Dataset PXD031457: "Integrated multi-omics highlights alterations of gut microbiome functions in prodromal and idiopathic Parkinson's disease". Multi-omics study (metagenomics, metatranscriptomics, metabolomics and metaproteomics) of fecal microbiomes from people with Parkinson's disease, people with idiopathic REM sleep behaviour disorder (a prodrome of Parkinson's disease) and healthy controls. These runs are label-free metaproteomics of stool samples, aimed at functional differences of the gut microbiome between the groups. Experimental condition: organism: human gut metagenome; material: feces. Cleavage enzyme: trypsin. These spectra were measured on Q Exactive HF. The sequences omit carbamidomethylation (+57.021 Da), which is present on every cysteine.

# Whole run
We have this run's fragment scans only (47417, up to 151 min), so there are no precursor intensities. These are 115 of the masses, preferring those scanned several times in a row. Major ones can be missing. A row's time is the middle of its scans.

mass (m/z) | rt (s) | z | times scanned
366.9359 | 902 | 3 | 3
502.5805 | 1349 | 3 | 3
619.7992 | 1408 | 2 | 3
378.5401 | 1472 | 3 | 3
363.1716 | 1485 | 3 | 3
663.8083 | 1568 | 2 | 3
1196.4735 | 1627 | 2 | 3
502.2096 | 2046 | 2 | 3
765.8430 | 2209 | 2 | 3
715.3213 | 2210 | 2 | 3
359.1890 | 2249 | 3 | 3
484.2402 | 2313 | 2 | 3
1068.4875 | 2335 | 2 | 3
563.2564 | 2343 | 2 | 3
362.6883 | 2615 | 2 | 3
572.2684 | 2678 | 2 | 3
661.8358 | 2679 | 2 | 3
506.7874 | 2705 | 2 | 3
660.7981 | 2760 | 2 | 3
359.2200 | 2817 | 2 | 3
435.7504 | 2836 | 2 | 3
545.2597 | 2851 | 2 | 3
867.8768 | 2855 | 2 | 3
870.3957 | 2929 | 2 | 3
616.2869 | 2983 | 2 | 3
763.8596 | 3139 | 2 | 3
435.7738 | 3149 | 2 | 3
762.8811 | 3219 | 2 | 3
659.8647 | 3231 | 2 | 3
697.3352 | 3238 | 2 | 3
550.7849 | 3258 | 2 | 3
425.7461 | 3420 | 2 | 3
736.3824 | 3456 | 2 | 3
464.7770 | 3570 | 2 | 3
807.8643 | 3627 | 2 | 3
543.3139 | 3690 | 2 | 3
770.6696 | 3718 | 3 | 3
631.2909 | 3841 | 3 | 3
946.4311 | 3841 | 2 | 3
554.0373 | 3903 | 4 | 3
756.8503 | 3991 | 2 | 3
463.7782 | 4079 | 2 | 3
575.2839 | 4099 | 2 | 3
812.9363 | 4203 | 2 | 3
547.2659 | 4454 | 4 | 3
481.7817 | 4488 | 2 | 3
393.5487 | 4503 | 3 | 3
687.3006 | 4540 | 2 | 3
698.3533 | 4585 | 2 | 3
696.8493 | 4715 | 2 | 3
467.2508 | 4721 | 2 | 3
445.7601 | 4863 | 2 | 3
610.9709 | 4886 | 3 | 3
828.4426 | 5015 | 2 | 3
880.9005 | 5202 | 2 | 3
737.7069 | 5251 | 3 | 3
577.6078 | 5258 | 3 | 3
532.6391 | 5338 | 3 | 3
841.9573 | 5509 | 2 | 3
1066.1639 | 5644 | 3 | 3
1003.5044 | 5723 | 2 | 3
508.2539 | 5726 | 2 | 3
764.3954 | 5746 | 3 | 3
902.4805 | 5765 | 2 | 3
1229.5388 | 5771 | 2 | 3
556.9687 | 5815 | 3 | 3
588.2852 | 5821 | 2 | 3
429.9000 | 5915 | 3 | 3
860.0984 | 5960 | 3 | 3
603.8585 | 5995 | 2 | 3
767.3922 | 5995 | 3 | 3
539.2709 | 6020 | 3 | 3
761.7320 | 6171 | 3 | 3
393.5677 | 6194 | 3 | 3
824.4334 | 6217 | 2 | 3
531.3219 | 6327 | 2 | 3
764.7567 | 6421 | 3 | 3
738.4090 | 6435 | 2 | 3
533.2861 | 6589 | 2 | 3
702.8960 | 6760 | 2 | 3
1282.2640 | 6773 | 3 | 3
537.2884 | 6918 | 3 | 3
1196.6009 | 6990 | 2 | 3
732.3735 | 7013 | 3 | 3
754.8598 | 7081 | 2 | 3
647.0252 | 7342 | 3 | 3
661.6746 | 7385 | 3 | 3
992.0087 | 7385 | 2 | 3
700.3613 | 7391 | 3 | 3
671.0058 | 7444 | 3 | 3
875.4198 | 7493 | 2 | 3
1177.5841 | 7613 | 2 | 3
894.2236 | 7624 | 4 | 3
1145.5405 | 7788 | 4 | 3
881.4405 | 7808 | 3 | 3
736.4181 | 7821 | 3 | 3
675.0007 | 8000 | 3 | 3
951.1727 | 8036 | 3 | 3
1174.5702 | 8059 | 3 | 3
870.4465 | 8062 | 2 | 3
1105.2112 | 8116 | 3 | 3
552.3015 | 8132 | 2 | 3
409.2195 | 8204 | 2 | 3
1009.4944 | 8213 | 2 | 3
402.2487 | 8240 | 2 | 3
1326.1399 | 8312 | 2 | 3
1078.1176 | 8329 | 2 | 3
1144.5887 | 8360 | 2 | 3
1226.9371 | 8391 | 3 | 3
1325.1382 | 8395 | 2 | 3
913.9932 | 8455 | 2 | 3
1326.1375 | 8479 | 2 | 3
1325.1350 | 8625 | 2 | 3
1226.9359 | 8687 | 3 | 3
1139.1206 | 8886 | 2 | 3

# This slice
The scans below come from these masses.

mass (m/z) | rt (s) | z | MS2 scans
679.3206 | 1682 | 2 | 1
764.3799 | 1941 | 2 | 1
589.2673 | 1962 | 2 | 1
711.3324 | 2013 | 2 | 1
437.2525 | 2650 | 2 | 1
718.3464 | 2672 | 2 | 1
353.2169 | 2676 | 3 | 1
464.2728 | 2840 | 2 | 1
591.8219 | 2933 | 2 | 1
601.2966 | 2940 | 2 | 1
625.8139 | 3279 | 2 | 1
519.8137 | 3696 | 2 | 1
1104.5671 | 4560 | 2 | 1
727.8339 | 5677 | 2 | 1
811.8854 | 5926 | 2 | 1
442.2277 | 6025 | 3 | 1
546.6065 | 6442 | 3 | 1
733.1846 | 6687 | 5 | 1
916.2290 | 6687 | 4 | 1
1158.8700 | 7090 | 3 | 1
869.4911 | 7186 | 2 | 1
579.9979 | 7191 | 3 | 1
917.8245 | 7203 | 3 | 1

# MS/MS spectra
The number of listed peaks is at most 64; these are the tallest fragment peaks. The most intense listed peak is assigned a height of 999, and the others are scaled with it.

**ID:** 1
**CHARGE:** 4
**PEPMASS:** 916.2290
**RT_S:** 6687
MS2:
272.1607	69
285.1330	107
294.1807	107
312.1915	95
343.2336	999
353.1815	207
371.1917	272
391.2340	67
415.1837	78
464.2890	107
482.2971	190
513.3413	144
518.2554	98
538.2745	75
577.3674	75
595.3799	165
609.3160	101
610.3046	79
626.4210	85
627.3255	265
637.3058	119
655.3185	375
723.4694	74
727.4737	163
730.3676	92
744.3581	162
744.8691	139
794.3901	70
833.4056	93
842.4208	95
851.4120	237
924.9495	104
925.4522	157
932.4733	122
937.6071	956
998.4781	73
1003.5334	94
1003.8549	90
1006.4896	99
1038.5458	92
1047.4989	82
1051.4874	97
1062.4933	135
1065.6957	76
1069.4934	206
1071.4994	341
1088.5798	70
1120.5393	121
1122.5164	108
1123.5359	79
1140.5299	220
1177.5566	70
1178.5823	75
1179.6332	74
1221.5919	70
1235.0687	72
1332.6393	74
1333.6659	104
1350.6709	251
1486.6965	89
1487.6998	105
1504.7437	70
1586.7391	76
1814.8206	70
Peak labels:
- 272.16: TIG internal
- 285.13: FH internal
- 294.18: PIT-H2O internal
- 312.19: PIT internal
- 343.23: y3
- 353.18: b3-H2O
- 371.19: b3
- 415.18: PTTD internal
- 482.30: PITIG internal
- 513.34: y5
- 518.26: b4
- 595.38: PITIGI internal
- 626.42: y6
- 627.33: a5
- 637.31: b5-H2O
- 655.32: b5
- 727.47: y7
- 744.36: b13(2+)
- 842.42: b15-H2O(2+)
- 851.41: b15(2+)
- 924.95: b16(2+)
- 925.45: b16(2+)+i
- 937.61: y9
- 1006.49: b17(2+)
- 1038.55: y18(2+)
- 1051.49: b9-H2O
- 1062.49: b18-NH3(2+)
- 1065.70: y10
- 1069.49: b9
- 1120.54: b19(2+)
- 1122.52: b10-H2O
- 1140.53: b10
- 1177.56: b20(2+)
- 1235.07: b21(2+)
- 1332.64: b12-H2O
- 1350.67: b12
Peptide: EIQFHPTTDAPLHVDFYEVNDQKPITIGIPVK (99%)

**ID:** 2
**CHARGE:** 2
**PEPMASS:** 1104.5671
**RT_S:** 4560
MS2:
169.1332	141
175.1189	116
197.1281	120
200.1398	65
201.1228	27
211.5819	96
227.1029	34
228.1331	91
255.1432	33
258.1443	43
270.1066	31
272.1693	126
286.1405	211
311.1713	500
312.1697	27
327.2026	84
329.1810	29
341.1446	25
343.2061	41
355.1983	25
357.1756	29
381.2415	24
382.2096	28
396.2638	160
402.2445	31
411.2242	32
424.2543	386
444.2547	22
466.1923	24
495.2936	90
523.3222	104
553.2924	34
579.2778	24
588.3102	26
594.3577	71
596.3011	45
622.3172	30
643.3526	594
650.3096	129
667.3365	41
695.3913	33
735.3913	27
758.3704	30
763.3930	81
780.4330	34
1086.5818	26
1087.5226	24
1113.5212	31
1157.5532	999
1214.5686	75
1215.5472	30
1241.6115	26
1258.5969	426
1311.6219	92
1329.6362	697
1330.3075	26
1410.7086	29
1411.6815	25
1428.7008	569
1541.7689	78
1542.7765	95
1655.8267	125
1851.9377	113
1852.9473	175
Peak labels:
- 169.13: PV-CO internal
- 175.12: y1
- 197.13: PV internal
- 200.14: NI-CO internal
- 228.13: NI internal
- 255.14: y2-NH3
- 258.14: a3
- 272.17: y2
- 286.14: b3
- 311.17: PVN internal
- 327.20: VNI internal
- 329.18: a4
- 343.21: y3
- 357.18: b4
- 382.21: APVN internal
- 424.25: PVNI internal
- 444.25: y4
- 523.32: PVNIV internal
- 553.29: b6
- 579.28: y12(2+)
- 594.36: PVNIVA internal
- 643.35: y7
- 650.31: b7-NH3
- 667.34: b7
- 758.37: y8
- 763.39: b8-NH3
- 780.43: b8
- 1157.55: y12
- 1258.60: y13
- 1311.62: y14-H2O
- 1329.64: y14
- 1410.71: y15-H2O
- 1411.68: y15-NH3
- 1428.70: y15
- 1541.77: y16
- 1542.78: y16+i
- 1655.83: y17
- 1851.94: y19
- 1852.95: y19+i
Peptide: GDIAPVNIVATPNSTDGAATAPR (99%)

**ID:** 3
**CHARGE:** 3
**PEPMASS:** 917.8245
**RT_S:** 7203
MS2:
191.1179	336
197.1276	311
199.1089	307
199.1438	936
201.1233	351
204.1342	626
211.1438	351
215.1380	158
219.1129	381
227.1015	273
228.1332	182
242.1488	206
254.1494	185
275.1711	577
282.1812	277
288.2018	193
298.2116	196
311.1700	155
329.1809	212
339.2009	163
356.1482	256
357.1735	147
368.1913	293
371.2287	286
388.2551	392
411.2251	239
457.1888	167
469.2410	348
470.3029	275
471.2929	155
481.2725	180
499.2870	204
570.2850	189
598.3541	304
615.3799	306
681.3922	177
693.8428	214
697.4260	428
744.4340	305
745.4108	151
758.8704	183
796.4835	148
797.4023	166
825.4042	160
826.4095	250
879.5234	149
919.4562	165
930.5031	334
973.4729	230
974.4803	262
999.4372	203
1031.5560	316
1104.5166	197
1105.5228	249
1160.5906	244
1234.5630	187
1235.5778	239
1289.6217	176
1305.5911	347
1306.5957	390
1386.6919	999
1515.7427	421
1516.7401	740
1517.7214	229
Peak labels:
- 199.14: b2
- 204.13: y2
- 228.13: GLG internal
- 242.15: LGA internal
- 254.15: PVG internal
- 275.17: y3
- 298.21: b3
- 329.18: TGLG internal
- 357.17: ENL internal
- 368.19: PVGN internal
- 371.23: y4-NH3
- 388.26: y4
- 457.19: TPEE internal
- 469.24: PVGNT internal
- 598.35: y6-NH3
- 615.38: y6
- 693.84: y12(2+)
- 697.43: b8
- 744.43: y7
- 796.48: b9
- 879.52: b10-H2O
- 919.46: y17-NH3(2+)
- 930.50: y8
- 1031.56: y9
- 1160.59: y10
- 1289.62: y11
- 1386.69: y12
Peptide: VVVTGLGAVTPVGNTPEETWENLLAGK (99%)

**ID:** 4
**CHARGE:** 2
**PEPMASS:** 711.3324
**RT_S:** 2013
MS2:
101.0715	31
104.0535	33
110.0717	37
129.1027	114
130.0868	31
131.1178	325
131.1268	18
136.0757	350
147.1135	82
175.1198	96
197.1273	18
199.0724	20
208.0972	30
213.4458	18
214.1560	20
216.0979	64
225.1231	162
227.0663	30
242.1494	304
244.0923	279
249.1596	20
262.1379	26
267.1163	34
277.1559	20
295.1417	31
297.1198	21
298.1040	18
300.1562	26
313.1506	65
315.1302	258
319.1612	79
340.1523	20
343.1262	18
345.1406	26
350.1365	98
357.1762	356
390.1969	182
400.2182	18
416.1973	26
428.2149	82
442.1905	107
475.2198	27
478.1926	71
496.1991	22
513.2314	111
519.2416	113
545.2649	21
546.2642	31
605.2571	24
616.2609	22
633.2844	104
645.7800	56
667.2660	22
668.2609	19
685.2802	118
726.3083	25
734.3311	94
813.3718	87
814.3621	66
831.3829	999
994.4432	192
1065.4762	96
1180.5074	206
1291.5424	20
Peak labels:
- 101.07: Q immonium
- 129.10: y1-H2O
- 130.09: y1-NH3
- 136.08: Y immonium
- 147.11: y1
- 214.16: a2
- 216.10: TN internal
- 225.12: b2-NH3
- 242.15: b2
- 244.09: QD internal
- 262.14: y2
- 295.14: PTN-H2O internal
- 313.15: PTN internal
- 315.13: QDA internal
- 319.16: y3
- 340.15: b3-NH3
- 345.14: TNE internal
- 350.14: DAY internal
- 357.18: b3
- 390.20: y4
- 400.22: a4
- 416.20: y8(2+)
- 428.21: b4
- 442.19: PTNE internal
- 478.19: QDAY internal
- 513.23: PTNEA internal
- 519.24: y5
- 616.26: y6-NH3
- 633.28: y6
- 645.78: y12-H2O(2+)
- 734.33: y7
- 813.37: y8-H2O
- 814.36: y8-NH3
- 831.38: y8
- 994.44: y9
- 1065.48: y10
- 1180.51: y11
- 1291.54: y12-NH3
Peptide: IQDAYPTNEAGDK (99%)

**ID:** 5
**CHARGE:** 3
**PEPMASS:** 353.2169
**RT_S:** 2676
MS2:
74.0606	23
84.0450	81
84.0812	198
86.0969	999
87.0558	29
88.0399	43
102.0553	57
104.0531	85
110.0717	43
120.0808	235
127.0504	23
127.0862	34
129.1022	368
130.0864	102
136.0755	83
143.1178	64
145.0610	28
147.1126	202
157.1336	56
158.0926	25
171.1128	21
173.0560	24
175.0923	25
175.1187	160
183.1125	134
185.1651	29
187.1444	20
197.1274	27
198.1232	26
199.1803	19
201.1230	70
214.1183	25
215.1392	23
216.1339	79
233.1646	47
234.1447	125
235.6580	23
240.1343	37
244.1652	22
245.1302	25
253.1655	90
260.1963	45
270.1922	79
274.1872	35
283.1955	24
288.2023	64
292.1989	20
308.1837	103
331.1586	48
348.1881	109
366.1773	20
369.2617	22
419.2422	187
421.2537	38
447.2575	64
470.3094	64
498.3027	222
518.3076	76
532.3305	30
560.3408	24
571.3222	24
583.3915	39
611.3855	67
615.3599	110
Peak labels:
- 74.06: y1(2+)
- 84.05: E-H2O immonium
- 84.08: K-NH3 immonium
- 86.10: L/I immonium
- 87.06: N immonium
- 102.06: E immonium
- 127.09: b2-NH3(2+)
- 129.10: y1-H2O
- 130.09: y1-NH3
- 147.11: y1
- 214.12: VN internal
- 216.13: y2-H2O
- 234.14: y2
- 253.17: b2-NH3
- 270.19: b2
- 331.16: y3-NH3
- 348.19: y3
- 369.26: b3
- 447.26: y4
- 470.31: a4
- 498.30: b4
- 560.34: y5
- 583.39: a5
- 611.39: b5
Peptide: IRVELVNSK (99%)

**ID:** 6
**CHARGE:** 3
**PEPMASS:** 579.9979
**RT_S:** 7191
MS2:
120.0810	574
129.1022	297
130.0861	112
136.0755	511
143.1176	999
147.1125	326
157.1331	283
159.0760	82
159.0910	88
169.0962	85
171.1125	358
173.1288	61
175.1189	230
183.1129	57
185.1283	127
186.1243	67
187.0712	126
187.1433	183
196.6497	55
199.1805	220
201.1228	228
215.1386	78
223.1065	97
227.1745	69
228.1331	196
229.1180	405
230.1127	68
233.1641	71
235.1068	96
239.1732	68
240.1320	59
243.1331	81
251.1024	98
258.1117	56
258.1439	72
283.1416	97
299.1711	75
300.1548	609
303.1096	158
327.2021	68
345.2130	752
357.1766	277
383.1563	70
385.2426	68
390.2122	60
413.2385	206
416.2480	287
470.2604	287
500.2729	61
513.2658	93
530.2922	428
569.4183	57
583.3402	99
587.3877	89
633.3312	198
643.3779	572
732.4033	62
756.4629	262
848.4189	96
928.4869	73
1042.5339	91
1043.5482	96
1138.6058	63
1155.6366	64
Peak labels:
- 129.10: y1-H2O
- 130.09: y1-NH3
- 143.12: a2
- 147.11: y1
- 157.13: AI-CO internal
- 159.08: DA-CO internal
- 169.10: AP internal
- 171.11: b2
- 185.13: AI internal
- 187.07: DA internal
- 199.18: II-CO internal
- 201.12: ID-CO internal
- 227.17: II internal
- 228.13: LN internal
- 229.12: ID internal
- 283.14: NAP internal
- 299.17: LNA internal
- 300.15: IDA internal
- 327.20: y3-H2O
- 345.21: y3
- 413.24: IIDA internal
- 416.25: y4
- 470.26: b5
- 513.27: y5-NH3
- 530.29: y5
- 583.34: b6
- 643.38: y6
- 756.46: y7
- 1138.61: y11-NH3
- 1155.64: y11
Peptide: GIIDAILNGDILNAPTK (99%)

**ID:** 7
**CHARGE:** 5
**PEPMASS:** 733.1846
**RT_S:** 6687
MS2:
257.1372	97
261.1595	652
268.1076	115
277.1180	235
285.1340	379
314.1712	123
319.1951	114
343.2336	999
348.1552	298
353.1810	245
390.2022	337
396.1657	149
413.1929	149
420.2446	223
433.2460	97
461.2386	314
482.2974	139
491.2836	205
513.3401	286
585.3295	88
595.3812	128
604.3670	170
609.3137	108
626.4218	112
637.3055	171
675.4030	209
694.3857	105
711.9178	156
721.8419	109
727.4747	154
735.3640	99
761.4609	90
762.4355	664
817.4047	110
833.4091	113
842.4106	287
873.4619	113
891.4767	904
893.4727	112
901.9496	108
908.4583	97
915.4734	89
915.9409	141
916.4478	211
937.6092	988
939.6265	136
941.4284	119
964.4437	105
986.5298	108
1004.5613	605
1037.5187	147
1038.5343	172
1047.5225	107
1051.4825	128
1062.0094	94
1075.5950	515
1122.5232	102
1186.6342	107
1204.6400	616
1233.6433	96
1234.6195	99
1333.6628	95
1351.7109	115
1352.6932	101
Same neutral mass as scan 1, at another charge and at about the same time. Shared peaks include that scan's y3, y5, y6, y7 and y9.
Peak labels:
- 343.23: y3
- 353.18: b3-H2O
- 413.19: QFH internal
- 482.30: PITIG internal
- 513.34: y5
- 595.38: PITIGI internal
- 626.42: y6
- 637.31: b5-H2O
- 711.92: y13(2+)
- 727.47: y7
- 735.36: b13-H2O(2+)
- 761.46: y14(2+)
- 842.41: b15-H2O(2+)
- 915.94: b16-H2O(2+)
- 916.45: b16-NH3(2+)
- 937.61: y9
- 1051.48: b9-H2O
- 1062.01: b18-H2O(2+)
- 1122.52: b10-H2O
- 1204.64: y21-NH3(2+)
- 1333.66: b12-NH3
Peptide: EIQFHPTTDAPLHVDFYEVNDQKPITIGIPVK (90%)

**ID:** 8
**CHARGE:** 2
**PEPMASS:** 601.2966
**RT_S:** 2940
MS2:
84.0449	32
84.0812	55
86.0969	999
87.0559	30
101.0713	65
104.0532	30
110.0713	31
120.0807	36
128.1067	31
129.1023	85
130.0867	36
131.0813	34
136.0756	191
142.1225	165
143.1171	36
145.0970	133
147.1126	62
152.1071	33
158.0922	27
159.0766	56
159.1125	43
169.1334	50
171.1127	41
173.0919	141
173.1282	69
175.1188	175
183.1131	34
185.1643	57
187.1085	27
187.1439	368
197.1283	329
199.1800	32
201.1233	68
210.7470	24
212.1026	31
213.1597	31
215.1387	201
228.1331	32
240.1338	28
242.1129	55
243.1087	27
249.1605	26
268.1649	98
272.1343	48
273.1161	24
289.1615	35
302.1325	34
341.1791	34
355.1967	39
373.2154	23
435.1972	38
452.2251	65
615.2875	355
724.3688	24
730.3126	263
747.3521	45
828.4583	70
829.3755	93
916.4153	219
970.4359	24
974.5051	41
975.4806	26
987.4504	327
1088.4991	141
Peak labels:
- 86.10: L/I immonium
- 87.06: N immonium
- 131.08: AS-CO internal
- 136.08: Y immonium
- 145.10: TA-CO internal
- 158.09: y1-NH3
- 159.08: AS internal
- 159.11: SV-CO internal
- 173.09: TA internal
- 175.12: y1
- 187.11: SV internal
- 187.14: a2
- 197.13: b2-H2O
- 215.14: b2
- 268.16: b3-H2O
- 272.13: y2-NH3
- 289.16: y2
- 302.13: SVD internal
- 355.20: b4-H2O
- 435.20: y3-NH3
- 452.23: y3
- 615.29: y4
- 730.31: y5
- 829.38: y6
- 916.42: y7
- 987.45: y8
- 1088.50: y9
Peptide: ITASVDYYNR (99%)

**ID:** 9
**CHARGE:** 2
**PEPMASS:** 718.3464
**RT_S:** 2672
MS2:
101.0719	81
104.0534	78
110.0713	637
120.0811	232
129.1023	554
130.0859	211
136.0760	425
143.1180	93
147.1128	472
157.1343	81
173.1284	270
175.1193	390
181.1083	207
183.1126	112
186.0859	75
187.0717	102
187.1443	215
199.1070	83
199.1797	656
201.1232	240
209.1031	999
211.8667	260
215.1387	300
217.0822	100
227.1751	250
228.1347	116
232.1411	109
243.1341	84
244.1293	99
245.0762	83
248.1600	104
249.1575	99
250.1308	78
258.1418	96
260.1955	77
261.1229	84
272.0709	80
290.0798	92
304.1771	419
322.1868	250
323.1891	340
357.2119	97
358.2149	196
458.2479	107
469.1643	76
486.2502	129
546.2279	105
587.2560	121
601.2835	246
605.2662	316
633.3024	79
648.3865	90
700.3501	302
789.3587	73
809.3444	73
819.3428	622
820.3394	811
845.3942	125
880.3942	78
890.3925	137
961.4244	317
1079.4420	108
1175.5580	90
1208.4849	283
Peak labels: none
Peptide: unidentified

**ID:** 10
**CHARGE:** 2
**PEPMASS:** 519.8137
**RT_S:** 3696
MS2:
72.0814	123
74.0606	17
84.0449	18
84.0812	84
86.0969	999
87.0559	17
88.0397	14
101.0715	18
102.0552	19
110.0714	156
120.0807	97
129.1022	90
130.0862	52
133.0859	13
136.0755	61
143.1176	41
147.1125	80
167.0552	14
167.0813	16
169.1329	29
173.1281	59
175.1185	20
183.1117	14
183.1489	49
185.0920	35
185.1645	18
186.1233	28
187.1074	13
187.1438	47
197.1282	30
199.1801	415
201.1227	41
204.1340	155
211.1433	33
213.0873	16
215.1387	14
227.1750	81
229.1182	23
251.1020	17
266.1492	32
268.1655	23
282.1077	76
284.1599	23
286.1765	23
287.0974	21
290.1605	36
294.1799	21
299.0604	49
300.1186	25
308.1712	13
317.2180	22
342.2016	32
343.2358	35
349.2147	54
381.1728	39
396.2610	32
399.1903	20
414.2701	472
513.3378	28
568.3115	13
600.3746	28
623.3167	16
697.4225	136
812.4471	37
Peak labels:
- 72.08: V immonium
- 84.08: K-NH3 immonium
- 86.10: L/I immonium
- 88.04: D immonium
- 129.10: y1-H2O
- 130.09: y1-NH3
- 147.11: y1
- 167.08: PS-H2O internal
- 169.13: VP-CO internal
- 183.15: PI-CO internal
- 185.09: PS internal
- 186.12: y2-H2O
- 187.11: y2-NH3
- 197.13: VP internal
- 199.18: a2
- 201.12: ID-CO internal
- 204.13: y2
- 211.14: PI internal
- 213.09: DP internal
- 227.18: b2
- 229.12: ID internal
- 266.15: PSV-H2O internal
- 268.17: PIG internal
- 282.11: DPS-H2O internal
- 284.16: PSV internal
- 300.12: DPS internal
- 317.22: y3
- 342.20: b3
- 349.21: y7(2+)
- 396.26: y4-H2O
- 414.27: y4
- 513.34: y5
- 600.37: y6
- 697.42: y7
- 812.45: y8
Peptide: IIDPSVPIGK (99%)

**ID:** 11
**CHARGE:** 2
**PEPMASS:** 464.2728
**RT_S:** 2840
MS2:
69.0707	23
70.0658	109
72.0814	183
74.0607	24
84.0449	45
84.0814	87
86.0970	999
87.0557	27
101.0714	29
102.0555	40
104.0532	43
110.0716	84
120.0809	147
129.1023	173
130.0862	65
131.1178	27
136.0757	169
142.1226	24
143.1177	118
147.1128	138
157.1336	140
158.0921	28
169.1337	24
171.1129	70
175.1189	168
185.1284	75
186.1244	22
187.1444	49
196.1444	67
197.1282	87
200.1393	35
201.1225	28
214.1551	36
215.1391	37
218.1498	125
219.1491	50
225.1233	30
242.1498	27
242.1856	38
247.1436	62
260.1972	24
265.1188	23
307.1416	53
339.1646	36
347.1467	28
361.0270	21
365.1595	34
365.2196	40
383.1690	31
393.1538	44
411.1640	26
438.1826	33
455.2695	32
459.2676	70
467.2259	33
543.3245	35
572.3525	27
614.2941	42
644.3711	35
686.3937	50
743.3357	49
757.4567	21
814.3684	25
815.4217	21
Peak labels:
- 72.08: V immonium
- 84.04: Q-NH3 immonium
- 86.10: L/I immonium
- 87.06: N immonium
- 101.07: a1
- 158.09: y1-NH3
- 175.12: y1
- 214.16: a2
- 225.12: b2-NH3
- 242.15: b2
- 339.16: b3-NH3
- 455.27: p-H2O(2+)
- 459.27: y4
- 572.35: y5
- 686.39: y6
Peptide: QLNINAVR (95%)

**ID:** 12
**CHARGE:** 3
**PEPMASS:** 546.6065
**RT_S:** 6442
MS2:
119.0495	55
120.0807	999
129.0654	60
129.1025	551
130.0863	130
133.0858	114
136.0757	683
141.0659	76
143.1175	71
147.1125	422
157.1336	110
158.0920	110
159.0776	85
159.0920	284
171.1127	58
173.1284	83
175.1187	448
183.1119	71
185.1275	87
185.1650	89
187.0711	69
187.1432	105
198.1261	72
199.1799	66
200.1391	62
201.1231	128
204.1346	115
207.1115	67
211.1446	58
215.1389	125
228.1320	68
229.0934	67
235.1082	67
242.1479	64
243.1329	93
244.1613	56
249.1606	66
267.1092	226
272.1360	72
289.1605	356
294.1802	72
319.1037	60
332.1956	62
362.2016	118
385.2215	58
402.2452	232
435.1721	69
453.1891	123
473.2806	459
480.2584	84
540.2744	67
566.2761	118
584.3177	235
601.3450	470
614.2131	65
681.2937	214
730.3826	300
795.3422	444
Peak labels:
- 143.12: LG-CO internal
- 157.13: AL-CO internal
- 158.09: y1-NH3
- 159.09: W immonium
- 171.11: LG internal
- 175.12: y1
- 185.13: AL internal
- 200.14: NL-CO internal
- 215.14: LE-CO internal
- 228.13: NL internal
- 242.15: ALG internal
- 243.13: LE internal
- 267.11: b2
- 272.14: y3-NH3
- 289.16: y3
- 385.22: y4-NH3
- 402.25: y4
- 435.17: b3-H2O
- 453.19: b3
- 473.28: y5
- 566.28: b4
- 584.32: y6-NH3
- 601.35: y6
- 681.29: b5
- 730.38: y7
- 795.34: b6
Peptide: HEWLDNLEQALGGR (99%)

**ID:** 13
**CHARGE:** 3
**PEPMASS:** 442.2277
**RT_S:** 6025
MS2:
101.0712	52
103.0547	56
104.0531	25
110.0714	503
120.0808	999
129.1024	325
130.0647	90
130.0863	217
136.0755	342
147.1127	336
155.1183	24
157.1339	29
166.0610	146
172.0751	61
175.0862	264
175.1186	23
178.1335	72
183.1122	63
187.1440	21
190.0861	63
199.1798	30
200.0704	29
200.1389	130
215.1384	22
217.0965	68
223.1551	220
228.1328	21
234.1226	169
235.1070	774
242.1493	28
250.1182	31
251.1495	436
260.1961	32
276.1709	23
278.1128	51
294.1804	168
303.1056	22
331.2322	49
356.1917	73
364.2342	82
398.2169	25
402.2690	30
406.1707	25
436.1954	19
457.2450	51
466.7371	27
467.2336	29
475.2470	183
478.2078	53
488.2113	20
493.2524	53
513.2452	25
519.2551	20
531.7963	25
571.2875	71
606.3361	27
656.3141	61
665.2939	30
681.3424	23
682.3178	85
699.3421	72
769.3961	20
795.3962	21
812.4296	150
Peak labels:
- 101.07: Q immonium
- 110.07: H immonium
- 120.08: F immonium
- 129.10: y1-H2O
- 130.09: y1-NH3
- 136.08: Y immonium
- 147.11: y1
- 223.16: LH-CO internal
- 235.11: a2
- 242.15: IQ internal
- 250.12: NY-CO internal
- 251.15: LH internal
- 276.17: y2-H2O
- 278.11: NY internal
- 294.18: y2
- 356.19: IQN internal
- 364.23: LHI internal
- 398.22: FLH internal
- 406.17: QNY internal
- 457.25: y3
- 466.74: y7-NH3(2+)
- 475.25: y7(2+)
- 493.25: HIQN internal
- 513.25: b4
- 519.26: IQNY internal
- 531.80: y8(2+)
- 571.29: y4
- 682.32: y5-NH3
- 699.34: y5
- 795.40: y6-NH3
- 812.43: y6
Peptide: DFLHIQNYFK (99%)

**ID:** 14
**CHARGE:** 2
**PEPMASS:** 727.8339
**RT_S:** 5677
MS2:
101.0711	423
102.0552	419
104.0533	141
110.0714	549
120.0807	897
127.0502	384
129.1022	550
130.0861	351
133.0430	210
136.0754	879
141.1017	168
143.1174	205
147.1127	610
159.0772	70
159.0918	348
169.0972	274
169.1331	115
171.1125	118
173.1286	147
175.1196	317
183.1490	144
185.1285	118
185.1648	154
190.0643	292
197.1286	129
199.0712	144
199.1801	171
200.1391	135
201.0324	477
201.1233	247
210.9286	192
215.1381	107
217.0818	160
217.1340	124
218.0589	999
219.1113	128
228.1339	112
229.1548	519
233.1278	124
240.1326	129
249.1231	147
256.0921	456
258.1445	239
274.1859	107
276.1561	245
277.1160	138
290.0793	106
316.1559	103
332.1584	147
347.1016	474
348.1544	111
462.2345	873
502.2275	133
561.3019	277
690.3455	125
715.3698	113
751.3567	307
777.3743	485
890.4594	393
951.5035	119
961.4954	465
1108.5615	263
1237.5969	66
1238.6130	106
Peak labels:
- 102.06: E immonium
- 120.08: F immonium
- 129.10: y1-H2O
- 130.09: y1-NH3
- 133.04: C(cam) immonium
- 147.11: y1
- 159.09: W immonium
- 173.13: LS-CO internal
- 185.13: AL internal
- 190.06: a2
- 199.07: SE-H2O internal
- 201.12: LS internal
- 217.08: SE internal
- 218.06: b2
- 219.11: FA internal
- 249.12: EF-CO internal
- 258.14: y2-H2O
- 276.16: y2
- 277.12: EF internal
- 290.08: CE internal
- 347.10: b3
- 348.15: EFA internal
- 462.23: y3
- 502.23: SEVW internal
- 561.30: y4
- 690.35: y5
- 777.37: y6
- 890.46: y7
- 961.50: y8
- 1108.56: y9
- 1237.60: y10
Peptide: GCEFALSEVWEK (99%)

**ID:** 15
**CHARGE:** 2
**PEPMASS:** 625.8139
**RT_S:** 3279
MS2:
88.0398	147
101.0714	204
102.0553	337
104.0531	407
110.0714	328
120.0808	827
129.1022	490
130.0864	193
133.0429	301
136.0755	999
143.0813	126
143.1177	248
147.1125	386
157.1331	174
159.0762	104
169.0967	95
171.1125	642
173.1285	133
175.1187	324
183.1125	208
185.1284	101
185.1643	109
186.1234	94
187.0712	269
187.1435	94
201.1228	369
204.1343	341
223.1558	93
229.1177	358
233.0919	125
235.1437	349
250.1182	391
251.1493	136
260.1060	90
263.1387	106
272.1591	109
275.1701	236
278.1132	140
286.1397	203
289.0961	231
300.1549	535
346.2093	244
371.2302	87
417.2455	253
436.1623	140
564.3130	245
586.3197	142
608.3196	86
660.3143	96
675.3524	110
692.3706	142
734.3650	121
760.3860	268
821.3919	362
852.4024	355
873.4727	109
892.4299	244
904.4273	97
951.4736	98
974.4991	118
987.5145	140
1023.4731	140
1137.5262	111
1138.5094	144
Peak labels:
- 101.07: Q immonium
- 102.06: E immonium
- 120.08: F immonium
- 129.10: y1-H2O
- 130.09: y1-NH3
- 133.04: C(cam) immonium
- 143.12: a2
- 147.11: y1
- 171.11: b2
- 186.12: y2-H2O
- 204.13: y2
- 272.16: a3
- 275.17: y3
- 286.14: GEV internal
- 300.15: b3
- 346.21: y4
- 417.25: y5
- 436.16: CQF internal
- 564.31: y6
- 692.37: y7
- 852.40: y8
- 951.47: y9
- 1137.53: y11
Peptide: IGEVCQFAAAGK (99%)

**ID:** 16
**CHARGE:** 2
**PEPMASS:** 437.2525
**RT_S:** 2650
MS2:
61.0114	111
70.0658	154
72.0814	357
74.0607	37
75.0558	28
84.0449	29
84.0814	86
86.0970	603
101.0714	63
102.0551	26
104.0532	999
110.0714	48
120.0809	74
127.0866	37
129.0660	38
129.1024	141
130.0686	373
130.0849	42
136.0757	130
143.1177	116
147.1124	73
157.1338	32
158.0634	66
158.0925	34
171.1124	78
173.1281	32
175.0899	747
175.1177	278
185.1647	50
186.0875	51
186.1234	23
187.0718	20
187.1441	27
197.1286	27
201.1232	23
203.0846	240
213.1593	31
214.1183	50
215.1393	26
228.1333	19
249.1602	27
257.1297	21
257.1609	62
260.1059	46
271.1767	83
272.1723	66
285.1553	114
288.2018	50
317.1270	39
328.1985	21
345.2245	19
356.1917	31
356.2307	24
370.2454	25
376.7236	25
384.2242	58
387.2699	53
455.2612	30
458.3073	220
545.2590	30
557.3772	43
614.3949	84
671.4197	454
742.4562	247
Peak labels:
- 72.08: V immonium
- 86.10: L/I immonium
- 101.07: AG-CO internal
- 104.05: M immonium
- 129.07: AG internal
- 143.12: VA-CO internal
- 158.09: y1-NH3
- 171.11: VA internal
- 175.09: a2
- 175.12: y1
- 185.16: VI-CO internal
- 186.09: AGG internal
- 203.08: b2
- 213.16: VI internal
- 214.12: GGV internal
- 228.13: GVA internal
- 260.11: b3
- 271.18: y2-NH3
- 285.16: AGGV internal
- 288.20: y2
- 317.13: b4
- 370.25: y3-NH3
- 387.27: y3
- 458.31: y4
- 557.38: y5
- 614.39: y6
- 671.42: y7
- 742.46: y8
Peptide: MAGGVAVIR (99%)

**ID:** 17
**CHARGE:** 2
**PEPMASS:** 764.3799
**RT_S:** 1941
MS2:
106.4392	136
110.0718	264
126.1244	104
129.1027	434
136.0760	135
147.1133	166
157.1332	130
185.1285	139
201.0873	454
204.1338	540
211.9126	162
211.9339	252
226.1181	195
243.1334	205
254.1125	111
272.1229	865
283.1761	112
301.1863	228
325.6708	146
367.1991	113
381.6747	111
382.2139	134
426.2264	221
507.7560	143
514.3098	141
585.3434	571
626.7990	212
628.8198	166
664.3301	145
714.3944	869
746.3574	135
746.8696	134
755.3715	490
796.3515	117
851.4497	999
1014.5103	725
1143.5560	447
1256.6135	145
Peak labels:
- 110.07: H immonium
- 129.10: y1-H2O
- 136.08: Y immonium
- 147.11: y1
- 157.13: AL-CO internal
- 185.13: AL internal
- 201.09: b2
- 204.13: y2
- 243.13: LE internal
- 254.11: b3-H2O
- 272.12: b3
- 283.18: y3-H2O
- 301.19: y3
- 367.20: b4-H2O
- 426.23: y8(2+)
- 507.76: y9(2+)
- 514.31: y5
- 585.34: y6
- 628.82: y11(2+)
- 664.33: y12(2+)
- 714.39: y7
- 755.37: p-H2O(2+)
- 796.35: b7-H2O
- 851.45: y8
- 1014.51: y9
- 1143.56: y10
- 1256.61: y11
Peptide: EAALEYHEAGRPGK (99%)

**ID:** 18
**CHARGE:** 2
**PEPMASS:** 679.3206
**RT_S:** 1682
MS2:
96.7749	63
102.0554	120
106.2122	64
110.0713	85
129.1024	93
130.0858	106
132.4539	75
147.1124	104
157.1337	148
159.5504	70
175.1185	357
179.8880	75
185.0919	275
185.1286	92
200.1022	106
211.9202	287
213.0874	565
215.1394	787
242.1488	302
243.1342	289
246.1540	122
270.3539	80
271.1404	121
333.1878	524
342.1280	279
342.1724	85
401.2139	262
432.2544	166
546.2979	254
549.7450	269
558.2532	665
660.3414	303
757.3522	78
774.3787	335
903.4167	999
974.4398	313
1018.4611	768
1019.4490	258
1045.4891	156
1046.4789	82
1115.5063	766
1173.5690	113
Peak labels:
- 102.06: E immonium
- 175.12: y1
- 185.09: PD-CO internal
- 213.09: PD internal
- 215.14: a2
- 243.13: b2
- 246.15: y2
- 333.19: y3
- 342.13: EPD internal
- 432.25: y4
- 546.30: y5
- 549.75: y10-NH3(2+)
- 558.25: y10(2+)
- 660.34: y6
- 757.35: y7-NH3
- 774.38: y7
- 903.42: y8
- 1018.46: y9
- 1115.51: y10
Peptide: LEPDENNNVSAR (99%)

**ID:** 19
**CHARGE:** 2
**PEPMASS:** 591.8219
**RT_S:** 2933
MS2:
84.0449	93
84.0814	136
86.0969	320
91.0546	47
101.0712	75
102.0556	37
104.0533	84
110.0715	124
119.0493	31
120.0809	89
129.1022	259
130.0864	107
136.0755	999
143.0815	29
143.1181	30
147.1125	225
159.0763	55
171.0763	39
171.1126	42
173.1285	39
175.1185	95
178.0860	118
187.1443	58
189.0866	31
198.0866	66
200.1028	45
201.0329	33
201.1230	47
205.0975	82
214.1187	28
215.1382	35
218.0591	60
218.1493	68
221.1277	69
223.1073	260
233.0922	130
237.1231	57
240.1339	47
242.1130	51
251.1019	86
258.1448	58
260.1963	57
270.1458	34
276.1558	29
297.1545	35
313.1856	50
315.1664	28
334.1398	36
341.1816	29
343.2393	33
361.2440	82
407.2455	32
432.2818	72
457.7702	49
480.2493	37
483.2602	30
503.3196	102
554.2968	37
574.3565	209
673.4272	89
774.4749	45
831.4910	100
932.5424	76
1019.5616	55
Peak labels:
- 84.08: K-NH3 immonium
- 86.10: L/I immonium
- 129.10: y1-H2O
- 130.09: y1-NH3
- 136.08: Y immonium
- 143.08: AA internal
- 143.12: VA-CO internal
- 147.11: y1
- 159.08: TG internal
- 171.08: ST-H2O internal
- 171.11: VA internal
- 173.13: TV-CO internal
- 187.14: TL-CO internal
- 189.09: ST internal
- 201.12: TV internal
- 214.12: AAA internal
- 215.14: TL internal
- 223.11: a2
- 233.09: b2-H2O
- 240.13: GTV-H2O internal
- 251.10: b2
- 258.14: GTV internal
- 260.20: y2
- 313.19: VAAA internal
- 315.17: AAAT internal
- 334.14: b3-H2O
- 343.24: y3-H2O
- 361.24: y3
- 407.25: y9-H2O(2+)
- 432.28: y4
- 457.77: y10-H2O(2+)
- 503.32: y5
- 574.36: y6
- 673.43: y7
- 774.47: y8
- 831.49: y9
- 932.54: y10
- 1019.56: y11
Peptide: YSTGTVAAATLK (99%)

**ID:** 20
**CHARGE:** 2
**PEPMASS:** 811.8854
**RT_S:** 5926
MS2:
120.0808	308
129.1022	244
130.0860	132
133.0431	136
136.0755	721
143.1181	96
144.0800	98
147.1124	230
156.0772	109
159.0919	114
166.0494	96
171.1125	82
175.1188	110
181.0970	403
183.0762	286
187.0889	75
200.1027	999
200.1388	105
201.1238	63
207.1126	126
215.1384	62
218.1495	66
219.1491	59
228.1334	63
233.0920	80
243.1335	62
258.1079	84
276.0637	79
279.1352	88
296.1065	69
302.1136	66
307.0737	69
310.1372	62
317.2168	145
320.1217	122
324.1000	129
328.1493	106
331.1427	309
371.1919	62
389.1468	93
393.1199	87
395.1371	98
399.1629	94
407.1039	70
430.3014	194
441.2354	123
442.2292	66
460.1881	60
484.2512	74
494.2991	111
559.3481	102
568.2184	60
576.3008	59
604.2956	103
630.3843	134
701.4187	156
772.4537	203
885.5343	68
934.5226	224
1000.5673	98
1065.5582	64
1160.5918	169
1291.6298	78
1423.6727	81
Peak labels:
- 120.08: F immonium
- 129.10: y1-H2O
- 130.09: y1-NH3
- 133.04: C(cam) immonium
- 136.08: Y immonium
- 147.11: y1
- 200.14: y2-H2O
- 201.12: y2-NH3
- 218.15: y2
- 296.11: a2
- 310.14: PTE-H2O internal
- 324.10: b2
- 328.15: PTE internal
- 393.12: b3-H2O
- 395.14: CSF internal
- 441.24: PTEI internal
- 494.30: y4
- 604.30: PTEIY internal
- 934.52: y8
- 1065.56: y9
Peptide: YCSFMPTEIYLAK (99%)

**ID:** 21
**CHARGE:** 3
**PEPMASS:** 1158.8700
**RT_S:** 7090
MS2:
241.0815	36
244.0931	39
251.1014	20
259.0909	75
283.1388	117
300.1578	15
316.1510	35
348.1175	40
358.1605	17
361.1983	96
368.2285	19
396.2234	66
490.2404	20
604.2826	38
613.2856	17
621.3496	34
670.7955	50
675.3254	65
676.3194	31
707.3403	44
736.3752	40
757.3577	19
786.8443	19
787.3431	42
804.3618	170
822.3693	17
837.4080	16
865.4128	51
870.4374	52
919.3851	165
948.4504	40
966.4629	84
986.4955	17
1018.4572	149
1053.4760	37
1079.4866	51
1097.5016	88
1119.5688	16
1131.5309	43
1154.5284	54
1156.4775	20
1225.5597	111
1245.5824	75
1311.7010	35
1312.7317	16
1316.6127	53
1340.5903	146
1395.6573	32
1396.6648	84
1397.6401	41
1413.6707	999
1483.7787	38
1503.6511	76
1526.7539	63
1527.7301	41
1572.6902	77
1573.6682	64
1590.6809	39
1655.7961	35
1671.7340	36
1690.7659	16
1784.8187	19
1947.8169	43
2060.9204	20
Peak labels:
- 241.08: EE-H2O internal
- 244.09: NE internal
- 251.10: YS internal
- 259.09: EE internal
- 283.14: PAN internal
- 316.15: SVE internal
- 358.16: VEE internal
- 361.20: y2
- 396.22: IPAN internal
- 490.24: y3
- 604.28: y4
- 613.29: b11(2+)
- 621.35: b5
- 670.80: b12(2+)
- 675.33: y5
- 707.34: y12(2+)
- 736.38: b6
- 786.84: b14-H2O(2+)
- 787.34: y6-NH3
- 804.36: y6
- 865.41: b7
- 919.39: y7
- 948.45: b8-H2O
- 966.46: b8
- 1018.46: y8
- 1079.49: b19(2+)
- 1097.50: b9
- 1131.53: y9
- 1154.53: b10
- 1225.56: b11
- 1245.58: y10
- 1316.61: y11
- 1340.59: b12
- 1395.66: y12-H2O
- 1396.66: y12-H2O+i
- 1413.67: y12
- 1503.65: b13
- 1526.75: y13
- 1572.69: b14-H2O
- 1590.68: b14
- 1655.80: y14
- 1671.73: b15-H2O
- 1784.82: y15
- 1947.82: b17
- 2060.92: b18
Peptide: AILWHDETMGADYSVEEIPANLVDEANEWR picked at isotope +1 (99%)

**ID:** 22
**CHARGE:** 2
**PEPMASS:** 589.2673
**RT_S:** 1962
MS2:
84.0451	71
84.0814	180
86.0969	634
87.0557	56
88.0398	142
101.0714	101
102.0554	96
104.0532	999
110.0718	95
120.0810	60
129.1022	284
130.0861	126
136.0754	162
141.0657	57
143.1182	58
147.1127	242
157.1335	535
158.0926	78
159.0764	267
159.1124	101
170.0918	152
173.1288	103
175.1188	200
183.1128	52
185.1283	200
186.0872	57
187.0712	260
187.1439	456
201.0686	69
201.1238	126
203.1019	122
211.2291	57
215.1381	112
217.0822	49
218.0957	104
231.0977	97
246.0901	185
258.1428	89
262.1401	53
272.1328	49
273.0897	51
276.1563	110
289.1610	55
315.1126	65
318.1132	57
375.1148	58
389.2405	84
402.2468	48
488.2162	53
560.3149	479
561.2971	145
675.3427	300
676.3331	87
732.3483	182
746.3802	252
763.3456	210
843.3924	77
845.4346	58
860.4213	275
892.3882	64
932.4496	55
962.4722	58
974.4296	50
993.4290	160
Peak labels:
- 86.10: L/I immonium
- 87.06: N immonium
- 88.04: a1
- 104.05: M immonium
- 158.09: y1-NH3
- 159.08: a2
- 175.12: y1
- 186.09: NA internal
- 187.07: b2
- 187.14: TI-CO internal
- 215.14: TI internal
- 218.10: MN-CO internal
- 246.09: MN internal
- 272.13: y2-NH3
- 289.16: y2
- 318.11: b3
- 402.25: y3
- 560.31: y5
- 675.34: y6
- 746.38: y7
- 843.39: y8-NH3
- 860.42: y8
- 974.43: y9-NH3
Peptide: DAMNADGTINR (99%)

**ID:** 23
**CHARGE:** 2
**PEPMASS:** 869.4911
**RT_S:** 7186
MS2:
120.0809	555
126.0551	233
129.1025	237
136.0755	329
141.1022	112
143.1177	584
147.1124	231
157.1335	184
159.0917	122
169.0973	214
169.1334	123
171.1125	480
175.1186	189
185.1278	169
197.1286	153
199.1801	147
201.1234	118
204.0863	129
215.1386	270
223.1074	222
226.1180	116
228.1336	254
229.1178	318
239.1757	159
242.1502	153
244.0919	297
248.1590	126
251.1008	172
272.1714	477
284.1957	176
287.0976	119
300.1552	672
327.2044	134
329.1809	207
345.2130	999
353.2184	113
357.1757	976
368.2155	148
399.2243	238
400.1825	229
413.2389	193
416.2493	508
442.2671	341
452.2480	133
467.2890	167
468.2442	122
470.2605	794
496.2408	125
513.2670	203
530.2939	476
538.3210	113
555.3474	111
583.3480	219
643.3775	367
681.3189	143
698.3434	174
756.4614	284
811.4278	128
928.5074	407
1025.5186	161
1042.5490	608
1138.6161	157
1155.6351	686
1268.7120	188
The same neutral mass as scan 6, at another charge and at about the same time. Shared peaks include that scan's b6, y1, y3, y4, y5, y6, y7 and y11.
Peak labels:
- 129.10: y1-H2O
- 141.10: AP-CO internal
- 143.12: a2
- 147.11: y1
- 157.13: AI-CO internal
- 169.10: AP internal
- 171.11: b2
- 185.13: AI internal
- 201.12: ID-CO internal
- 228.13: LN internal
- 229.12: ID internal
- 248.16: y2
- 284.20: b3
- 287.10: NGD internal
- 300.16: IDA internal
- 327.20: y3-H2O
- 345.21: y3
- 399.22: b4
- 400.18: LNGD internal
- 413.24: IIDA internal
- 416.25: y4
- 442.27: a5
- 452.25: b5-H2O
- 470.26: b5
- 513.27: y5-NH3
- 530.29: y5
- 555.35: a6
- 583.35: b6
- 643.38: y6
- 756.46: y7
- 928.51: y9
- 1025.52: y10-NH3
- 1042.55: y10
- 1138.62: y11-NH3
- 1155.64: y11
- 1268.71: y12
Peptide: GIIDAILNGDILNAPTK (99%)

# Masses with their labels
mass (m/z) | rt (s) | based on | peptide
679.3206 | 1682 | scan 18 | LEPDENNNVSAR
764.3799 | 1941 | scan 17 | EAALEYHEAGRPGK
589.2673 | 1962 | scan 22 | DAMNADGTINR
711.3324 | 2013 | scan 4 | IQDAYPTNEAGDK
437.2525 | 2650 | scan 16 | MAGGVAVIR
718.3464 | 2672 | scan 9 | not assigned
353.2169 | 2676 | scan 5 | IRVELVNSK
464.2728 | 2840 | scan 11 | QLNINAVR
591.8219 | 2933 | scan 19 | YSTGTVAAATLK
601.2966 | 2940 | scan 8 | ITASVDYYNR
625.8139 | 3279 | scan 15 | IGEVCQFAAAGK
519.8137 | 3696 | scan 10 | IIDPSVPIGK
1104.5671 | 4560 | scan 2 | GDIAPVNIVATPNSTDGAATAPR
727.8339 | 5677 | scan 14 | GCEFALSEVWEK
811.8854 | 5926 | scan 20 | YCSFMPTEIYLAK
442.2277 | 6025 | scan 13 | DFLHIQNYFK
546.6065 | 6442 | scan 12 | HEWLDNLEQALGGR
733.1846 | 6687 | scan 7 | EIQFHPTTDAPLHVDFYEVNDQKPITIGIPVK
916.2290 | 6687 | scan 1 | EIQFHPTTDAPLHVDFYEVNDQKPITIGIPVK
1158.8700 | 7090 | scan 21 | AILWHDETMGADYSVEEIPANLVDEANEWR picked at isotope +1
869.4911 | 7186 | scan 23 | GIIDAILNGDILNAPTK
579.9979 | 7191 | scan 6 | GIIDAILNGDILNAPTK
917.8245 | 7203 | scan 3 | VVVTGLGAVTPVGNTPEETWENLLAGK